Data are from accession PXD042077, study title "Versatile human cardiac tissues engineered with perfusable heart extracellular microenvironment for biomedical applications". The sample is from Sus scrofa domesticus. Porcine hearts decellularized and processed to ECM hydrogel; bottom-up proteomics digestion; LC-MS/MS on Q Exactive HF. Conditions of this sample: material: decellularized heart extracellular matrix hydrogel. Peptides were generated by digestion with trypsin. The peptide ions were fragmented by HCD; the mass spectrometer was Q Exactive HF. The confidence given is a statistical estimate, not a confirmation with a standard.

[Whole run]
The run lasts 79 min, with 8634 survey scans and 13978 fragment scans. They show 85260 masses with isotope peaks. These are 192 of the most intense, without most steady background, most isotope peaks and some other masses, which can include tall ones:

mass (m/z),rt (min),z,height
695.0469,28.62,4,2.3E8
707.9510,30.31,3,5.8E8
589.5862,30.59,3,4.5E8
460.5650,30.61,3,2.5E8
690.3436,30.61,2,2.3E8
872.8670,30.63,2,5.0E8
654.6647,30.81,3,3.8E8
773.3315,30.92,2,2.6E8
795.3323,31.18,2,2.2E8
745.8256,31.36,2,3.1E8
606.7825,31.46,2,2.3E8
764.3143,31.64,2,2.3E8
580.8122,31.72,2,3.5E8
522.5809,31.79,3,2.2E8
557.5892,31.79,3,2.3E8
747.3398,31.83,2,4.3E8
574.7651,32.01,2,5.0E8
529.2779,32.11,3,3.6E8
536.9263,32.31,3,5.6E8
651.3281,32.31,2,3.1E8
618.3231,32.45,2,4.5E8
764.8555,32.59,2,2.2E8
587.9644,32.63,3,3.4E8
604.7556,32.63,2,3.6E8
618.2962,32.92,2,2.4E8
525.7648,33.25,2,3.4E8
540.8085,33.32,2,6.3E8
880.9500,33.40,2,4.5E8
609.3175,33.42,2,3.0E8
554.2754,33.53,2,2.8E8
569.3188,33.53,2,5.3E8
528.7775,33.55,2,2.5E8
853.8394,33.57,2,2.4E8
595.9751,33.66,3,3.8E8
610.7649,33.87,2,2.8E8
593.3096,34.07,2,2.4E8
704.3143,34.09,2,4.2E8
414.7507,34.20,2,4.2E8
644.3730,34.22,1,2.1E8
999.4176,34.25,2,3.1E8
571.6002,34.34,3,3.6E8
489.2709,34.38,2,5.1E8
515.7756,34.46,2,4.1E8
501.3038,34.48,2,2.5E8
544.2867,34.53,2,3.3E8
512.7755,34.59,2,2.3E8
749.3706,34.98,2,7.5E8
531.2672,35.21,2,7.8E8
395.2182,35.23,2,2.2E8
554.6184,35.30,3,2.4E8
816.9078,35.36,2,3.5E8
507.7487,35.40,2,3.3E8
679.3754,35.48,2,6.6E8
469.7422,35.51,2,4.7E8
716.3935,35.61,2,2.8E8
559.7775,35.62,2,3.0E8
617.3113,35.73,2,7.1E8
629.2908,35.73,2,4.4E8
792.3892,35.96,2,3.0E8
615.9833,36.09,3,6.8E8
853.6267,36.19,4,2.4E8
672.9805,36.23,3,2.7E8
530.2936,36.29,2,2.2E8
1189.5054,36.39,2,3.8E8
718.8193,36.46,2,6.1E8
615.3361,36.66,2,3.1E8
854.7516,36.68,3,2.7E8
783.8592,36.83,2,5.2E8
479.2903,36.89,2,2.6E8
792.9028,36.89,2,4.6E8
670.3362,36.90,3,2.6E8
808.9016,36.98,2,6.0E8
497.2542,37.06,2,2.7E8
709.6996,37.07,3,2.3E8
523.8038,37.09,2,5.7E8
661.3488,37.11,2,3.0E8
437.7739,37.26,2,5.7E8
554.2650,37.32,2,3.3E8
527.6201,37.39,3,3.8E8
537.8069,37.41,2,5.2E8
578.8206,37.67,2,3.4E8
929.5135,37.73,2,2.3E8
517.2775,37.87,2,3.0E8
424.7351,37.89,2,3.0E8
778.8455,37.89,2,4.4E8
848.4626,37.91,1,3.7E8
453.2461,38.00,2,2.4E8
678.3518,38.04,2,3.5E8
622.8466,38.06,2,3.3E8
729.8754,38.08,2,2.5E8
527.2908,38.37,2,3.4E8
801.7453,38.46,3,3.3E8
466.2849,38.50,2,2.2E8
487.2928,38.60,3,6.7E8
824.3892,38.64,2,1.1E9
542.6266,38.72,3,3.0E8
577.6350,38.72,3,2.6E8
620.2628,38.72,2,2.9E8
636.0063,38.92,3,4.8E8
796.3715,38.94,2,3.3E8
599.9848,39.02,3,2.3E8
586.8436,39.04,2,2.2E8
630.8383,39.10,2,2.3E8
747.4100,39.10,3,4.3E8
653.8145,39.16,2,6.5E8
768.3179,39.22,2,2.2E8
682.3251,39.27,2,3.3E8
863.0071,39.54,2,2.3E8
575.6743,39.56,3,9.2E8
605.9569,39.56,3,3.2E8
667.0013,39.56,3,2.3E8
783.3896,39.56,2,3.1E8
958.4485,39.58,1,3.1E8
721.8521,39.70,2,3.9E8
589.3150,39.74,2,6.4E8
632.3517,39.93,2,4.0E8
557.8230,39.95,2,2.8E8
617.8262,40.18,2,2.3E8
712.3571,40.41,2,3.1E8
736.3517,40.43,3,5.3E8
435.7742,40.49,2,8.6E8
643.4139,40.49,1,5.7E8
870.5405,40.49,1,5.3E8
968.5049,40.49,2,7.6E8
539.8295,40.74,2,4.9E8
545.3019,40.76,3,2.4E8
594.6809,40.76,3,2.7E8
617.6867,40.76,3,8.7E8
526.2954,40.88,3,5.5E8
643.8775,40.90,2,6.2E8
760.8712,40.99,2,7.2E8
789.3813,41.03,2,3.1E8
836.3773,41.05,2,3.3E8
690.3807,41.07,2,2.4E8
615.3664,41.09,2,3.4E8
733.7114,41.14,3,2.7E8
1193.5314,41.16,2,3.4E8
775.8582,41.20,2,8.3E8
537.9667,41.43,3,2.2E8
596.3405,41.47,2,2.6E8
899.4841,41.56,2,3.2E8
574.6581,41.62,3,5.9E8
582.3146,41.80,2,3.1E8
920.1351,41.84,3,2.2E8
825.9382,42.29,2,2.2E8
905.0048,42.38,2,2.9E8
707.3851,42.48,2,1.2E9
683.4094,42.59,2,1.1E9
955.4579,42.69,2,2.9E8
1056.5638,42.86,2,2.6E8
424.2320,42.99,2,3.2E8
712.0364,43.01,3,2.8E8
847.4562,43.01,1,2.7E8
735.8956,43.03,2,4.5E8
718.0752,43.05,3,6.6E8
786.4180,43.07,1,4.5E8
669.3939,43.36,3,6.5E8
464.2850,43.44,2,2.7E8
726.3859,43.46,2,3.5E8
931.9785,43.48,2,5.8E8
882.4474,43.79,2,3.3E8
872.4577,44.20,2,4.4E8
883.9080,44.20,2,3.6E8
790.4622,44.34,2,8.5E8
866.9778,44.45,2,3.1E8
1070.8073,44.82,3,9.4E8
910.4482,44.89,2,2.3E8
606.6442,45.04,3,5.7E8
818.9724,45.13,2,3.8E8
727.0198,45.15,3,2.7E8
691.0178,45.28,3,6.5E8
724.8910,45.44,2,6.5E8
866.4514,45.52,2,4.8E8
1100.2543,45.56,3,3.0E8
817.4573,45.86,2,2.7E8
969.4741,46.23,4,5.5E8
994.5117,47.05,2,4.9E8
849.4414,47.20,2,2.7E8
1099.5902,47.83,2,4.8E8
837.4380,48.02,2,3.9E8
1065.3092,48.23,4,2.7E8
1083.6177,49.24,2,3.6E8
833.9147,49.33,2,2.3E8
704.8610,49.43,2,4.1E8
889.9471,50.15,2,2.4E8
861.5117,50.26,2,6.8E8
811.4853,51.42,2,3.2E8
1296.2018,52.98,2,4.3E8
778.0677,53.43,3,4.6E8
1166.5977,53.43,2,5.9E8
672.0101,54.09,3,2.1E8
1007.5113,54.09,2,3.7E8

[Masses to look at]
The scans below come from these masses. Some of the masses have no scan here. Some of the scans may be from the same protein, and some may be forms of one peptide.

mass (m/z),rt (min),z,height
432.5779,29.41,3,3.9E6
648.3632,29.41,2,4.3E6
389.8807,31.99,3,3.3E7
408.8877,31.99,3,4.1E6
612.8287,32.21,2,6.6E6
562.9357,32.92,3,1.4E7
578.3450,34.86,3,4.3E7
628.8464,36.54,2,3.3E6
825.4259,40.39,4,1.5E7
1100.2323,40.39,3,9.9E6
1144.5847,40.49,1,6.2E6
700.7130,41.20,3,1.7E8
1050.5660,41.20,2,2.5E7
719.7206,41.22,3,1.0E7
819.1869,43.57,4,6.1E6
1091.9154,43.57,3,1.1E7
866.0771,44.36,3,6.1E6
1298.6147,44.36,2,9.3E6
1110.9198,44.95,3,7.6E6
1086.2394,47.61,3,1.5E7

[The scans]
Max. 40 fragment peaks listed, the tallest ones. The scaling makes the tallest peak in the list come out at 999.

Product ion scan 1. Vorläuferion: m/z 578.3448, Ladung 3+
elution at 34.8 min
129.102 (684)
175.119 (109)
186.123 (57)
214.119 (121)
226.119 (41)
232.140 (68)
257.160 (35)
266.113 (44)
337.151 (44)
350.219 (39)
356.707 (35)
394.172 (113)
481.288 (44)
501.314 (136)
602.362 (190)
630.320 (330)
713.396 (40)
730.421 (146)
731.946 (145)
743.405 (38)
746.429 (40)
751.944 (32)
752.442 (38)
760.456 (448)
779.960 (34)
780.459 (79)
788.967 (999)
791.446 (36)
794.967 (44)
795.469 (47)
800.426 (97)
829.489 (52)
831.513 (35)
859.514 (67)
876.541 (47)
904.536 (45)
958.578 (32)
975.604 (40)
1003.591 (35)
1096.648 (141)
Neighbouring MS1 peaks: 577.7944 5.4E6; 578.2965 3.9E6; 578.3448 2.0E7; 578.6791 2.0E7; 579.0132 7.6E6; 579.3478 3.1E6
Proposed sequence: [Carbamidomethyl]-VGGPLRPGIVQTGGIVR
Probability: 0.80
Runners-up: none of these, probability 0.20
Peak labels:
a1: 129.102
y1: 175.119
a2: 186.123
b2: 214.119
y2-NH3: 257.160
y7-H2O²⁺: 356.707
y5: 501.314
y6: 602.362
y7-NH3: 713.396
y7: 730.421
y14²⁺: 731.946
y15-NH3²⁺: 751.944
y15-NH3²⁺ 13C: 752.442
y15²⁺: 760.456
b16²⁺: 779.960
y16-NH3²⁺: 780.459
y16²⁺: 788.967
b8: 791.446
y8: 829.489
a9: 876.541
b9: 904.536
y11: 1096.648

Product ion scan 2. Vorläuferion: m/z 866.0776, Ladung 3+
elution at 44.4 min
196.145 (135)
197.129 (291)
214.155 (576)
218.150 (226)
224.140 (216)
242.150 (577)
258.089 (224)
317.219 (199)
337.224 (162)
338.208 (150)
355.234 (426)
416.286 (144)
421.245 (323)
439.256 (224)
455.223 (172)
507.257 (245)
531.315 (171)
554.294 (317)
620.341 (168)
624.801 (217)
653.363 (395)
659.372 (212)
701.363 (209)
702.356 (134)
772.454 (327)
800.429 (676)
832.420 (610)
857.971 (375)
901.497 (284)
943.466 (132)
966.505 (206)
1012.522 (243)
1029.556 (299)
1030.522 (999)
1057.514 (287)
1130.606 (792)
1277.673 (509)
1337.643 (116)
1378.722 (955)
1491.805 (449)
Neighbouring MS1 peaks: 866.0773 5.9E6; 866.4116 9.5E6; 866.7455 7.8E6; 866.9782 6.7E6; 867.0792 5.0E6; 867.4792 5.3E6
Proposed sequence: VPAGSAAVFPC[Carbamidomethyl]MASGYPTPDISWSK
Probability: 0.90
Peak labels:
b2: 197.129
internal-PAGSAA: 455.223
y4: 507.257
b7: 554.294
y5: 620.341
b8: 653.363
b9: 800.429
y7: 832.420
y9: 1030.522
b11: 1057.514
y12: 1337.643
Another precursor seems to contribute: QLITFTQELQDVVAK [z=2] - y2 218.150, b2 242.150, y3 317.219, b3 355.234, y4 416.286, y5 531.315, y6 659.372, y7 772.454, y8 901.497, y9 1029.556, y10 1130.606, y11 1277.673, y12 1378.722, y13 1491.805

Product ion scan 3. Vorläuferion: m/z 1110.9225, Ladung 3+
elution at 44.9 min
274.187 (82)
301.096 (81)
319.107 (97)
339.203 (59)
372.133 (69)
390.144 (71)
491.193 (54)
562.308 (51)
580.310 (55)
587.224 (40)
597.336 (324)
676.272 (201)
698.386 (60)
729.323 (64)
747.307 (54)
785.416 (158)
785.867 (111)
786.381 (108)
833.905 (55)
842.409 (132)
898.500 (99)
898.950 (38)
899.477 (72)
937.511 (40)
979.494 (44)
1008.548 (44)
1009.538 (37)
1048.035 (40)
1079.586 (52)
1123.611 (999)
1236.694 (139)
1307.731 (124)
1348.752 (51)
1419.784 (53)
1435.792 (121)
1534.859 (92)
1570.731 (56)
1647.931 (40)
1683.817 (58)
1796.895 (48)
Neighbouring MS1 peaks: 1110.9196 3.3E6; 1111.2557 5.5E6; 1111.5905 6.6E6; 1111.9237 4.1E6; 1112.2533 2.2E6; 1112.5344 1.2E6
Proposed sequence: [Carbamidomethyl]-C[Carbamidomethyl]TATNAAGTTQSHVLLLVQALPQISTPPEVR
Probability: 0.75
Runners-up: none of these, probability 0.25
Peak labels:
y2: 274.187
b2-H2O: 301.096
b2: 319.107
internal-LPQ: 339.203
b3-H2O: 372.133
b3: 390.144
b4: 491.193
y10²⁺: 562.308
y5-NH3: 580.310
b5-H2O: 587.224
y5: 597.336
b6: 676.272
y6: 698.386
b14²⁺: 729.323
b7: 747.307
y7: 785.416
b15²⁺: 785.867
b16²⁺: 842.409
y8: 898.500
b17²⁺: 898.950
y9-H2O: 1008.548
y9-NH3: 1009.538
b20²⁺: 1048.035
y10: 1123.611
y11: 1236.694
y12: 1307.731
y13: 1435.792
y14: 1534.859
b15: 1570.731
y15: 1647.931
b16: 1683.817
b17: 1796.895

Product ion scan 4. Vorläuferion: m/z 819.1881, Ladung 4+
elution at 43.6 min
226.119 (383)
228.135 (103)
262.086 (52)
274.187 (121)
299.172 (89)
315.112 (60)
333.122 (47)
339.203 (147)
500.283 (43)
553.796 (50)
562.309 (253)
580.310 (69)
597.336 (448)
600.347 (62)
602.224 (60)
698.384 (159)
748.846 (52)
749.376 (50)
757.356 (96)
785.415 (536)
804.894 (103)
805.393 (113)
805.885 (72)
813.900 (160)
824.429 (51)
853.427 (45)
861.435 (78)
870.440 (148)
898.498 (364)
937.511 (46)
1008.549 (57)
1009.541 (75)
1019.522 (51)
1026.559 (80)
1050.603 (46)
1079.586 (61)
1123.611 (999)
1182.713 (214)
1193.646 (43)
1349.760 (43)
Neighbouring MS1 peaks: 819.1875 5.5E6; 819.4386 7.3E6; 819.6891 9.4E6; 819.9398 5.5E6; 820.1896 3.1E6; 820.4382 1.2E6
Proposed sequence: C[Carbamidomethyl]TATNAAGTTQSHVLLLVQALPQISTPPEVR
Probability: 0.90
Peak labels:
internal-PQ: 226.119
internal-VQ: 228.135
b2: 262.086
y2: 274.187
y5²⁺: 299.172
b3-H2O: 315.112
b3: 333.122
internal-LPQ: 339.203
y4: 500.283
y10-NH3²⁺: 553.796
y10²⁺: 562.309
y5-NH3: 580.310
y5: 597.336
b6-NH3: 602.224
y6: 698.384
b15-NH3²⁺: 748.846
b15²⁺: 757.356
y7: 785.415
b16-H2O²⁺: 804.894
b16-NH3²⁺: 805.393
b16²⁺: 813.900
b17-H2O²⁺: 861.435
b17²⁺: 870.440
y8: 898.498
y9-H2O: 1008.549
y9-NH3: 1009.541
b20²⁺: 1019.522
y9: 1026.559
y10: 1123.611

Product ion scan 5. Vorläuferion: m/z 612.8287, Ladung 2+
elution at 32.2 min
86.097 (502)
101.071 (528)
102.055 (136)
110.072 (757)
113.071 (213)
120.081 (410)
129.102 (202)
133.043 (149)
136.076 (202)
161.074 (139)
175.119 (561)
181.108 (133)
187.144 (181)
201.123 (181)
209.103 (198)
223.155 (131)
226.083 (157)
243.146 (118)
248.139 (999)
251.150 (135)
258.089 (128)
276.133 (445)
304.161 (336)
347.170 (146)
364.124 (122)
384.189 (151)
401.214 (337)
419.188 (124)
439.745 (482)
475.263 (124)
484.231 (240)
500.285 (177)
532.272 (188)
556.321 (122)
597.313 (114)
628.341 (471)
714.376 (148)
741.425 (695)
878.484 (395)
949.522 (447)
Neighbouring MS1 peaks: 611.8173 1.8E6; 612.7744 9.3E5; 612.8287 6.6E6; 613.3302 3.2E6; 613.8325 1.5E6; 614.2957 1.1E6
Proposed sequence: [Carbamidomethyl]-AFAHLQVPER
Probability: 0.75
Runners-up: none of these, probability 0.25
Peak labels:
imm L/I: 86.097
a1: 101.071
imm E: 102.055
imm H: 110.072
imm F: 120.081
y1: 175.119
internal-AH-CO: 181.108
internal-AH: 209.103
internal-HL-CO: 223.155
a2: 248.139
internal-HL: 251.150
b2: 276.133
y2: 304.161
b3: 347.170
y3-NH3: 384.189
y3: 401.214
y7²⁺: 439.745
y8²⁺: 475.263
b4: 484.231
y4: 500.285
b5: 597.313
y5: 628.341
y6: 741.425
y7: 878.484
y8: 949.522

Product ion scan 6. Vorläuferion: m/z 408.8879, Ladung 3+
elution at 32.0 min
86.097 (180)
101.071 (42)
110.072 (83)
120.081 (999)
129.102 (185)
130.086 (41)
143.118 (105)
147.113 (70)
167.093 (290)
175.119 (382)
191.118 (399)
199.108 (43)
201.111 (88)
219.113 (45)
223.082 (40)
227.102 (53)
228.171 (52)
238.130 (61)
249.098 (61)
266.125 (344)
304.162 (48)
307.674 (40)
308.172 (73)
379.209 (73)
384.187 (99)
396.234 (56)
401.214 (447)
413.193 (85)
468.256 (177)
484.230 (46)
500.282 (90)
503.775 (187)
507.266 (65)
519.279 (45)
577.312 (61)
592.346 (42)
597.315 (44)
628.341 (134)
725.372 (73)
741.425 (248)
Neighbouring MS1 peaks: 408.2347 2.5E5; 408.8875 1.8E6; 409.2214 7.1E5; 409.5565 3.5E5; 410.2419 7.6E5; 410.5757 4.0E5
Proposed sequence: AFAH[Carbamidomethyl]LQVPER
Probability: 0.90
Peak labels:
imm L/I: 86.097
imm Q: 101.071
imm H: 110.072
imm F: 120.081
y1: 175.119
a2: 191.118
internal-PE-CO: 199.108
y3²⁺: 201.111
b2: 219.113
internal-PE: 227.102
internal-AH[Carbamidomethyl]-CO: 238.130
internal-AH[Carbamidomethyl]: 266.125
y2: 304.162
internal-H[Carbamidomethyl]L: 308.172
internal-AH[Carbamidomethyl]L: 379.209
y3-NH3: 384.187
y3: 401.214
internal-FAH[Carbamidomethyl]: 413.193
y7²⁺: 468.256
b4: 484.230
y4: 500.282
y8²⁺: 503.775
internal-AH[Carbamidomethyl]LQ: 507.266
y9²⁺: 577.312
b5: 597.315
y5: 628.341
b6: 725.372
y6: 741.425

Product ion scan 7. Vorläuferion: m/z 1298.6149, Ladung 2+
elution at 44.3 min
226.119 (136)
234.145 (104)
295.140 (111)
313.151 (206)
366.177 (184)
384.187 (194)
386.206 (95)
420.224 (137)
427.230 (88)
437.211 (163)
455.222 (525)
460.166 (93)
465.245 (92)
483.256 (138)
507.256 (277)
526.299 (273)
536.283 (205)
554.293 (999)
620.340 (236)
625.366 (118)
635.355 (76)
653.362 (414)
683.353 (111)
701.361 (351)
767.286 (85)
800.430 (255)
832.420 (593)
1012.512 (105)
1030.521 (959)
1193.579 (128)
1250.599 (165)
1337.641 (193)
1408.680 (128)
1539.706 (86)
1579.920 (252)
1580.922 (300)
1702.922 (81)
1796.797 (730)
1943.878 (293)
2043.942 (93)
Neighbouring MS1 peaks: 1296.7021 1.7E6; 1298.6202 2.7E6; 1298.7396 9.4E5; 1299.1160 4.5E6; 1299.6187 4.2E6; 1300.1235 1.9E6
The same neutral mass as scan 2, at another charge and at about the same time. Recurring here: scan 2's b7, b8, b9, y4, y5, y7, y9 and y12.
Proposed sequence: VPAGSAAVFPC[Carbamidomethyl]MASGYPTPDISWSK
Probability: 0.99
Peak labels:
internal-PAG: 226.119
y2: 234.145
internal-PAGS: 313.151
internal-PAGSA: 384.187
y3: 420.224
internal-PAGSAA: 455.222
internal-PC[Carbamidomethyl]MA: 460.166
b6-H2O: 465.245
b6: 483.256
y4: 507.256
a7: 526.299
b7-H2O: 536.283
b7: 554.293
y5: 620.340
a8: 625.366
b8-H2O: 635.355
b8: 653.362
b9: 800.430
y7: 832.420
y9-H2O: 1012.512
y9: 1030.521
y10: 1193.579
y11: 1250.599
y12: 1337.641
y13: 1408.680
y14: 1539.706
y16: 1796.797
y17: 1943.878

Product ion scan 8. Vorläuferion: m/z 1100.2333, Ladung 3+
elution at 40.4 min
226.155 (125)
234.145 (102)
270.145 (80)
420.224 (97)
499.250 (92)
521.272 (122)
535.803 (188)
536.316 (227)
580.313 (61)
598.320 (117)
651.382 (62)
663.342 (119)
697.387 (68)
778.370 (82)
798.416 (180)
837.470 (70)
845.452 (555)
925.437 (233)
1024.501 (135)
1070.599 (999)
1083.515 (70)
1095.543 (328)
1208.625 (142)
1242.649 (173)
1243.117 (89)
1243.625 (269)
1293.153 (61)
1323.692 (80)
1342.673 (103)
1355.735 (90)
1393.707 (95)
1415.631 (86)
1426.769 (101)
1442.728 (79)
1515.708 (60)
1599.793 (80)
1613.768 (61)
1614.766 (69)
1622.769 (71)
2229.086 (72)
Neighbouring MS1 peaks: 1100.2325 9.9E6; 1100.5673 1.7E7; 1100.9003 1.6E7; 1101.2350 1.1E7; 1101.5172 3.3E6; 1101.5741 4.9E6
Proposed sequence: TSVQTVVVGHSVEFEC[Carbamidomethyl]LALGDPKPQVTWSK
Probability: 0.90
Peak labels:
internal-PK: 226.155
y2: 234.145
b3-H2O: 270.145
y3: 420.224
b5-H2O: 499.250
y4: 521.272
y9²⁺: 535.803
b6-H2O: 598.320
internal-PKPQVT: 651.382
b7-H2O: 697.387
y7: 845.452
y9: 1070.599
y11: 1242.649
y22²⁺: 1243.117
b13: 1323.692
y12: 1355.735
y13: 1426.769
b15: 1599.793
b21: 2229.086

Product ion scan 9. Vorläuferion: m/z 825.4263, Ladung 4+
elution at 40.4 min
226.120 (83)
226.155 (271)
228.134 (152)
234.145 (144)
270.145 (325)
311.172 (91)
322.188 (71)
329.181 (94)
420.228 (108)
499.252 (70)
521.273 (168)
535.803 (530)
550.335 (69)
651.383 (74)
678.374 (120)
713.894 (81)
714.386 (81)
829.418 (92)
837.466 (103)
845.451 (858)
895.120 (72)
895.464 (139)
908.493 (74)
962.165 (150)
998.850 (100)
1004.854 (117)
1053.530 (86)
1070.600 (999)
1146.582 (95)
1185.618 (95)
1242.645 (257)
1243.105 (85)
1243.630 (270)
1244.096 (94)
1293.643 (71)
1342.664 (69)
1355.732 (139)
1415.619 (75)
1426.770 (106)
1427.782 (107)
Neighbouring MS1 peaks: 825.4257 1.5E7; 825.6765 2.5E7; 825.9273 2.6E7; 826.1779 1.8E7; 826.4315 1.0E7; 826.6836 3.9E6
Same neutral mass as scan 8, in a different charge state and at about the same time. The peaks in common include that scan's y4, y7, y9, y9²⁺, y11, y12, y13 and y22²⁺.
Proposed sequence: TSVQTVVVGHSVEFEC[Carbamidomethyl]LALGDPKPQVTWSK
Probability: 0.90
Peak labels:
internal-PQ: 226.120
internal-PK: 226.155
internal-VQ: 228.134
y2: 234.145
b3-H2O: 270.145
internal-VQT-H2O: 311.172
internal-VQT: 329.181
y3: 420.228
b5-H2O: 499.252
y4: 521.273
y9²⁺: 535.803
internal-PKPQV: 550.335
internal-PKPQVT: 651.383
y12²⁺: 678.374
y13²⁺: 713.894
y7: 845.451
y24³⁺: 895.120
y9: 1070.600
y10: 1185.618
y11: 1242.645
y22²⁺: 1243.105
y12: 1355.732
y13: 1426.770
y13 13C: 1427.782

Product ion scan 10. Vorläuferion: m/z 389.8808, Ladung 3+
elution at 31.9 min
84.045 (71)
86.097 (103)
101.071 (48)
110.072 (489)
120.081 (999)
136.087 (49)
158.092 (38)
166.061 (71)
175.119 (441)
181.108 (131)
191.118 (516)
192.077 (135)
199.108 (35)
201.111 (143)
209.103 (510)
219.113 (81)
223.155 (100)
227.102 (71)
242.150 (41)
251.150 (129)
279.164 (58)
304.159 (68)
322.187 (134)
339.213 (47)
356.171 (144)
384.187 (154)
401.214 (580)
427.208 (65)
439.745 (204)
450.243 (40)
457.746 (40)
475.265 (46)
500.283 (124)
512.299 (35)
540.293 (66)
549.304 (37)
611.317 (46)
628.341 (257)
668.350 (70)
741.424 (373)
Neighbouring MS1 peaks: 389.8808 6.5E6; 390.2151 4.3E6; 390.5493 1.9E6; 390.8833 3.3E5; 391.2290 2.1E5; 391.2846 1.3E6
Relative to scan 6, the neutral mass is about 57.02 Da lighter. The peaks in common include that scan's b2, y1, y2, y3, y3²⁺, y4, y5 and y6. Shifted by that mass, divided by the ion's charge: scan 6's b4 to 427.208, b5 to 540.293, b6 to 668.350, y7²⁺ to 439.745, y8²⁺ to 475.265.
Proposed sequence: AFAHLQVPER
Probability: 0.99
Peak labels:
imm E-H2O: 84.045
imm L/I: 86.097
imm Q: 101.071
imm H: 110.072
imm F: 120.081
y1-NH3: 158.092
y1: 175.119
internal-AH-CO: 181.108
a2: 191.118
internal-PE-CO: 199.108
y3²⁺: 201.111
internal-AH: 209.103
b2: 219.113
internal-HL-CO: 223.155
internal-PE: 227.102
internal-LQ: 242.150
internal-HL: 251.150
y2: 304.159
internal-AHL: 322.187
internal-FAH: 356.171
y3-NH3: 384.187
y3: 401.214
b4: 427.208
y7²⁺: 439.745
internal-AHLQ: 450.243
y8²⁺: 475.265
y4: 500.283
a5: 512.299
b5: 540.293
y5-NH3: 611.317
y5: 628.341
b6: 668.350
y6: 741.424

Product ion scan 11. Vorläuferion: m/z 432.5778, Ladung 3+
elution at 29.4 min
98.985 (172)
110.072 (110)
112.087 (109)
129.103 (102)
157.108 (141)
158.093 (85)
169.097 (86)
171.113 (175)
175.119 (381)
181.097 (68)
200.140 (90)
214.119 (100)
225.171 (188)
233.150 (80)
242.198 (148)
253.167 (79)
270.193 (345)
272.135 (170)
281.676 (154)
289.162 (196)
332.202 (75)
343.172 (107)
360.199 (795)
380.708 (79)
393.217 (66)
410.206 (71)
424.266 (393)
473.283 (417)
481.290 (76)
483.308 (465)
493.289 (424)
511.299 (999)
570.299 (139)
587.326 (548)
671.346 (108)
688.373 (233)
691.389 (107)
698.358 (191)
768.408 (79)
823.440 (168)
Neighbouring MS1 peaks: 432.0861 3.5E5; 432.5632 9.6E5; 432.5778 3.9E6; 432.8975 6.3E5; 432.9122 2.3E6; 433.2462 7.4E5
Proposed sequence: RIPGSPTNLANR
Probability: 0.99
Peak labels:
imm R-NH3: 112.087
y1-H2O: 157.108
y1-NH3: 158.093
y1: 175.119
a2: 242.198
b2-NH3: 253.167
b2: 270.193
y2-NH3: 272.135
y2: 289.162
y3-NH3: 343.172
y3: 360.199
y7²⁺: 393.217
b4: 424.266
y4: 473.283
b5-H2O: 493.289
b5: 511.299
y5-NH3: 570.299
y5: 587.326
y6-NH3: 671.346
y6: 688.373
b7-H2O: 691.389
b8: 823.440

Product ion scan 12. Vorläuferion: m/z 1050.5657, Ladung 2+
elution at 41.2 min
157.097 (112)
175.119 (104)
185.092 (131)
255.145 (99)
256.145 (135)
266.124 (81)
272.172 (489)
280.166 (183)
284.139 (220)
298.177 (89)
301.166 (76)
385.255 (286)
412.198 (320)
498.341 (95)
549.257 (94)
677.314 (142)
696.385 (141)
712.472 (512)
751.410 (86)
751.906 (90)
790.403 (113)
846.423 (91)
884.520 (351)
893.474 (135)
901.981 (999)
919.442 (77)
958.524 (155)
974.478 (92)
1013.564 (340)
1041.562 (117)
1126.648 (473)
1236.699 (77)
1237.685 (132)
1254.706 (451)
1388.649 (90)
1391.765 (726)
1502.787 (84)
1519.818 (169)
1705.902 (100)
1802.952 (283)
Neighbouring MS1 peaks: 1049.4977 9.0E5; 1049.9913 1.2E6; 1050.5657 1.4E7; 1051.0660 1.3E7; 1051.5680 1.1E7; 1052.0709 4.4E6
Proposed sequence: SPLPWQHQLEGDTLIIPR
Probability: 0.99
Peak labels:
a2: 157.097
y1: 175.119
b2: 185.092
y2-NH3: 255.145
internal-PW-CO: 256.145
internal-QH: 266.124
y2: 272.172
b3-H2O: 280.166
internal-PW: 284.139
b3: 298.177
y3: 385.255
internal-PWQ: 412.198
y4: 498.341
internal-PWQH: 549.257
internal-PWQHQ: 677.314
y12²⁺: 696.385
y6: 712.472
y13-H2O²⁺: 751.410
y13-NH3²⁺: 751.906
internal-PWQHQL: 790.403
b7: 846.423
y8: 884.520
y15-NH3²⁺: 893.474
y15²⁺: 901.981
y16²⁺: 958.524
b8: 974.478
y9: 1013.564
precursor-H2O²⁺: 1041.562
y10: 1126.648
y11-H2O: 1236.699
y11-NH3: 1237.685
y11: 1254.706
b12: 1388.649
y12: 1391.765
y13-NH3: 1502.787
y13: 1519.818
y14: 1705.902
y15: 1802.952

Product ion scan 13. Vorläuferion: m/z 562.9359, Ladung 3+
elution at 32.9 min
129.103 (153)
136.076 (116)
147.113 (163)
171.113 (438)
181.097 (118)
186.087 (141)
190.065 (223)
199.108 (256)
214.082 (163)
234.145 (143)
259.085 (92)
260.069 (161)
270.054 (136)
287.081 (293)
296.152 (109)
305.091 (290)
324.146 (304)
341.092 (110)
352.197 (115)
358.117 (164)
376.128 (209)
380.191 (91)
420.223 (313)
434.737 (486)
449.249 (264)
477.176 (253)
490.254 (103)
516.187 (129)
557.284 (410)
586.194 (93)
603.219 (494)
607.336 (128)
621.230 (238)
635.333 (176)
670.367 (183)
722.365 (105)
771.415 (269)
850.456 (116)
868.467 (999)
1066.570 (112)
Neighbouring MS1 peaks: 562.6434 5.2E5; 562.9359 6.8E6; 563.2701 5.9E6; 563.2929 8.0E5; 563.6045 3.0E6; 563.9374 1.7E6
Proposed sequence: [Carbamidomethyl]-C[Carbamidomethyl]SATGSPTPTIHWSK
Probability: 0.75
Runners-up: none of these, probability 0.25
Peak labels:
y1-H2O: 129.103
y1: 147.113
internal-PT-CO: 171.113
internal-PT-H2O: 181.097
a1: 190.065
internal-PT: 199.108
y2: 234.145
b2-H2O: 287.081
internal-HW-CO: 296.152
b2: 305.091
internal-HW: 324.146
internal-TIH: 352.197
b3-H2O: 358.117
b3: 376.128
y3: 420.223
y7²⁺: 434.737
internal-PTIH: 449.249
b4: 477.176
b5-H2O: 516.187
y4: 557.284
b6-H2O: 603.219
b6: 621.230
internal-PTIHW: 635.333
y5: 670.367
internal-PTIHWS: 722.365
y6: 771.415
y7-H2O: 850.456
y7: 868.467
y9: 1066.570

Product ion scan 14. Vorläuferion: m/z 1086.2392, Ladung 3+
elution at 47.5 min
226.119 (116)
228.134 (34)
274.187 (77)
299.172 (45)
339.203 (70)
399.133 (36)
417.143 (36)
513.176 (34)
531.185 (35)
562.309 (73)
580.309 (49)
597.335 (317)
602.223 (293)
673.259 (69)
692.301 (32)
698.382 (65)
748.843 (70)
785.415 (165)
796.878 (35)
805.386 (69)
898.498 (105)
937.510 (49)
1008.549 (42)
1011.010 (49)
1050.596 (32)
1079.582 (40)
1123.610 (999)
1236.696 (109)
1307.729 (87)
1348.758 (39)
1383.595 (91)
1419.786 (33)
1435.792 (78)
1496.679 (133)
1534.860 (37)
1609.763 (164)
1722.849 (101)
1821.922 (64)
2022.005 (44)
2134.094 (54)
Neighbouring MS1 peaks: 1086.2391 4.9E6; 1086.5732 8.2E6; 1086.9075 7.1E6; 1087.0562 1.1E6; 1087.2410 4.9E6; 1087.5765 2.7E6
Compared with scan 4, the neutral mass is about 17.03 Da lighter. Shared peaks include that scan's y2, y5, y5²⁺, y6, y7, y8, y10 and y10²⁺. Moved by the same mass, divided by the ion's charge: scan 4's b15²⁺ to 748.843, b16²⁺ to 805.386, b20²⁺ to 1011.010.
Proposed sequence: C[Pyro-carbamidomethyl]TATNAAGTTQSHVLLLVQALPQISTPPEVR
Probability: 0.70
Runners-up: none of these, probability 0.30
Peak labels:
internal-PQ: 226.119
internal-VQ: 228.134
y2: 274.187
y5²⁺: 299.172
internal-LPQ: 339.203
b4-H2O: 399.133
b4: 417.143
b5-H2O: 513.176
b5: 531.185
y10²⁺: 562.309
y5-NH3: 580.309
y5: 597.335
b6: 602.223
b7: 673.259
b14²⁺: 692.301
y6: 698.382
b15²⁺: 748.843
y7: 785.415
b16-NH3²⁺: 796.878
b16²⁺: 805.386
y8: 898.498
y9-H2O: 1008.549
b20²⁺: 1011.010
y10: 1123.610
y11: 1236.696
y12: 1307.729
b14: 1383.595
y13: 1435.792
b15: 1496.679
y14: 1534.860
b16: 1609.763
b17: 1722.849
b18: 1821.922
b21: 2134.094

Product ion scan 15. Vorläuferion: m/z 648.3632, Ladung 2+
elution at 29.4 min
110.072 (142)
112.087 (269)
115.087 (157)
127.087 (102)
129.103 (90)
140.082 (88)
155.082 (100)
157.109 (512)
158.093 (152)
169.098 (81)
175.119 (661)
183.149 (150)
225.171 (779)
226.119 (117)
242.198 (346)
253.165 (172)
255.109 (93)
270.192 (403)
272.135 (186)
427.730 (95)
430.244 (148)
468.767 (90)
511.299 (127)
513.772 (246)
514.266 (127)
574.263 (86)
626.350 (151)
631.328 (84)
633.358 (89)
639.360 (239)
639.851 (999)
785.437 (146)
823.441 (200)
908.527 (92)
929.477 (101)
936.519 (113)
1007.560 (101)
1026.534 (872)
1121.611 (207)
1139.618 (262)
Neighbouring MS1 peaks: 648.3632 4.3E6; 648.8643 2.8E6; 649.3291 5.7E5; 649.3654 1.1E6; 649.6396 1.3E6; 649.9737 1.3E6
The same neutral mass as scan 11, at another charge and at about the same time. Recurring here: that scan's b2, b5, b8 and y1.
Proposed sequence: RIPGSPTNLANR
Probability: 0.99
Peak labels:
imm R-NH3: 112.087
internal-PG-CO: 127.087
internal-PG: 155.082
y1-H2O: 157.109
y1-NH3: 158.093
y1: 175.119
a2: 242.198
b2-NH3: 253.165
b2: 270.192
y2-NH3: 272.135
y8-H2O²⁺: 427.730
b9²⁺: 468.767
b5: 511.299
y10²⁺: 513.772
precursor-H2O²⁺: 639.360
precursor-NH3²⁺: 639.851
y7: 785.437
b8: 823.441
a9: 908.527
y9: 929.477
b9: 936.519
b10: 1007.560
y10: 1026.534
b11: 1121.611
y11: 1139.618

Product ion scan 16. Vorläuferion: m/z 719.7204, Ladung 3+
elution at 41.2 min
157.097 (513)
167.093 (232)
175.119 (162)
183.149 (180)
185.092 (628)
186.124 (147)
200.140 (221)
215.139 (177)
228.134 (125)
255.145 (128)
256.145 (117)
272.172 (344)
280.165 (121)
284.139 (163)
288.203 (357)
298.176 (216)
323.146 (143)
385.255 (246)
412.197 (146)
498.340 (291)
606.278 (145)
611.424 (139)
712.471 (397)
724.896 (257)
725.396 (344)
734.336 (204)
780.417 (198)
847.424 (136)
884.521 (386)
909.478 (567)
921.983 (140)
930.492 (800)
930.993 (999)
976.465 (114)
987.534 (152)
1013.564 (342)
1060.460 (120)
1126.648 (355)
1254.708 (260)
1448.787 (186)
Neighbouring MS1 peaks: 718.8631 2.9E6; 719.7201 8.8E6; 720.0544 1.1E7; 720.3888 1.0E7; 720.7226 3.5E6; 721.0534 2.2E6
Relative to scan 12, the neutral mass is about 57.02 Da heavier. Recurring here: scan 12's y2, y3, y4, y6, y8, y9, y10 and y11. Moved by the same mass, divided by the ion's charge: scan 12's y12 to 1448.787, y12²⁺ to 724.896, y15²⁺ to 930.492.
Proposed sequence: SPLPWQH[Carbamidomethyl]QLEGDTLIIPR
Probability: 0.90
Peak labels:
a2: 157.097
y1: 175.119
b2: 185.092
internal-TL: 215.139
y2-NH3: 255.145
internal-PW-CO: 256.145
y2: 272.172
b3-H2O: 280.165
internal-PW: 284.139
b3: 298.176
internal-QH[Carbamidomethyl]: 323.146
y3: 385.255
internal-PWQ: 412.197
y4: 498.340
internal-PWQH[Carbamidomethyl]: 606.278
y5: 611.424
y6: 712.471
y12²⁺: 724.896
y12²⁺ 13C: 725.396
internal-PWQH[Carbamidomethyl]Q: 734.336
y13-NH3²⁺: 780.417
internal-PWQH[Carbamidomethyl]QL: 847.424
y8: 884.521
y15-NH3²⁺: 921.983
y15²⁺: 930.492
y15²⁺ 13C: 930.993
y9: 1013.564
y10: 1126.648
y11: 1254.708
y12: 1448.787

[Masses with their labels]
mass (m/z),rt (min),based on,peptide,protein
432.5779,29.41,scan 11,RIPGSPTNLANR,Basement membrane-specific heparan sulfate proteoglycan core protein (A0A481BCW8)
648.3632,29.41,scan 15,RIPGSPTNLANR,Basement membrane-specific heparan sulfate proteoglycan core protein (A0A481BCW8)
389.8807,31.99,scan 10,AFAHLQVPER,Basement membrane-specific heparan sulfate proteoglycan core protein (A0A481BCW8)
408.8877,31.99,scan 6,AFAH[Carbamidomethyl]LQVPER,Basement membrane-specific heparan sulfate proteoglycan core protein (A0A481BCW8)
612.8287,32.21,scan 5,[Carbamidomethyl]-AFAHLQVPER (uncertain),"Basement membrane-specific heparan sulfate proteoglycan core protein (A0A481BCW8), if the peptide is right"
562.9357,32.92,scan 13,[Carbamidomethyl]-C[Carbamidomethyl]SATGSPTPTIHWSK (uncertain),"Basement membrane-specific heparan sulfate proteoglycan core protein (A0A481BCW8), if the peptide is right"
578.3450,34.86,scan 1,[Carbamidomethyl]-VGGPLRPGIVQTGGIVR (uncertain),"Basement membrane-specific heparan sulfate proteoglycan core protein (A0A481BCW8), if the peptide is right"
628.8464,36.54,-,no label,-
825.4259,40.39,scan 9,TSVQTVVVGHSVEFEC[Carbamidomethyl]LALGDPKPQVTWSK,Basement membrane-specific heparan sulfate proteoglycan core protein (A0A481BCW8)
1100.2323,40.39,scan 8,TSVQTVVVGHSVEFEC[Carbamidomethyl]LALGDPKPQVTWSK,Basement membrane-specific heparan sulfate proteoglycan core protein (A0A481BCW8)
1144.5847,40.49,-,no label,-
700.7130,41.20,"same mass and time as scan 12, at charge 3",SPLPWQHQLEGDTLIIPR,Basement membrane-specific heparan sulfate proteoglycan core protein (A0A481BCW8)
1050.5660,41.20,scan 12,SPLPWQHQLEGDTLIIPR,Basement membrane-specific heparan sulfate proteoglycan core protein (A0A481BCW8)
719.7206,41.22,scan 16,SPLPWQH[Carbamidomethyl]QLEGDTLIIPR,Basement membrane-specific heparan sulfate proteoglycan core protein (A0A481BCW8)
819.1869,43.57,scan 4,C[Carbamidomethyl]TATNAAGTTQSHVLLLVQALPQISTPPEVR,Basement membrane-specific heparan sulfate proteoglycan core protein (A0A481BCW8)
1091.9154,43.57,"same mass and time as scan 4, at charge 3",C[Carbamidomethyl]TATNAAGTTQSHVLLLVQALPQISTPPEVR,Basement membrane-specific heparan sulfate proteoglycan core protein (A0A481BCW8)
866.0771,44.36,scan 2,VPAGSAAVFPC[Carbamidomethyl]MASGYPTPDISWSK,Basement membrane-specific heparan sulfate proteoglycan core protein (A0A481BCW8)
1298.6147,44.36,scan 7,VPAGSAAVFPC[Carbamidomethyl]MASGYPTPDISWSK,Basement membrane-specific heparan sulfate proteoglycan core protein (A0A481BCW8)
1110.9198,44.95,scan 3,[Carbamidomethyl]-C[Carbamidomethyl]TATNAAGTTQSHVLLLVQALPQISTPPEVR (uncertain),"Basement membrane-specific heparan sulfate proteoglycan core protein (A0A481BCW8), if the peptide is right"
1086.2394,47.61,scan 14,C[Pyro-carbamidomethyl]TATNAAGTTQSHVLLLVQALPQISTPPEVR (uncertain),"Basement membrane-specific heparan sulfate proteoglycan core protein (A0A481BCW8), if the peptide is right"

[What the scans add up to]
- Scans 2, 4, 6, 7, 8, 9, 10, 11, 12, 15 and 16: 6 peptides of Basement membrane-specific heparan sulfate proteoglycan core protein (A0A481BCW8). These scans cover residues 3262-3279, 3507-3536, 3567-3622, 3664-3673 and 3720-3731 of its 4403 residues. Scans 1, 3, 5, 13 and 14 may belong here too.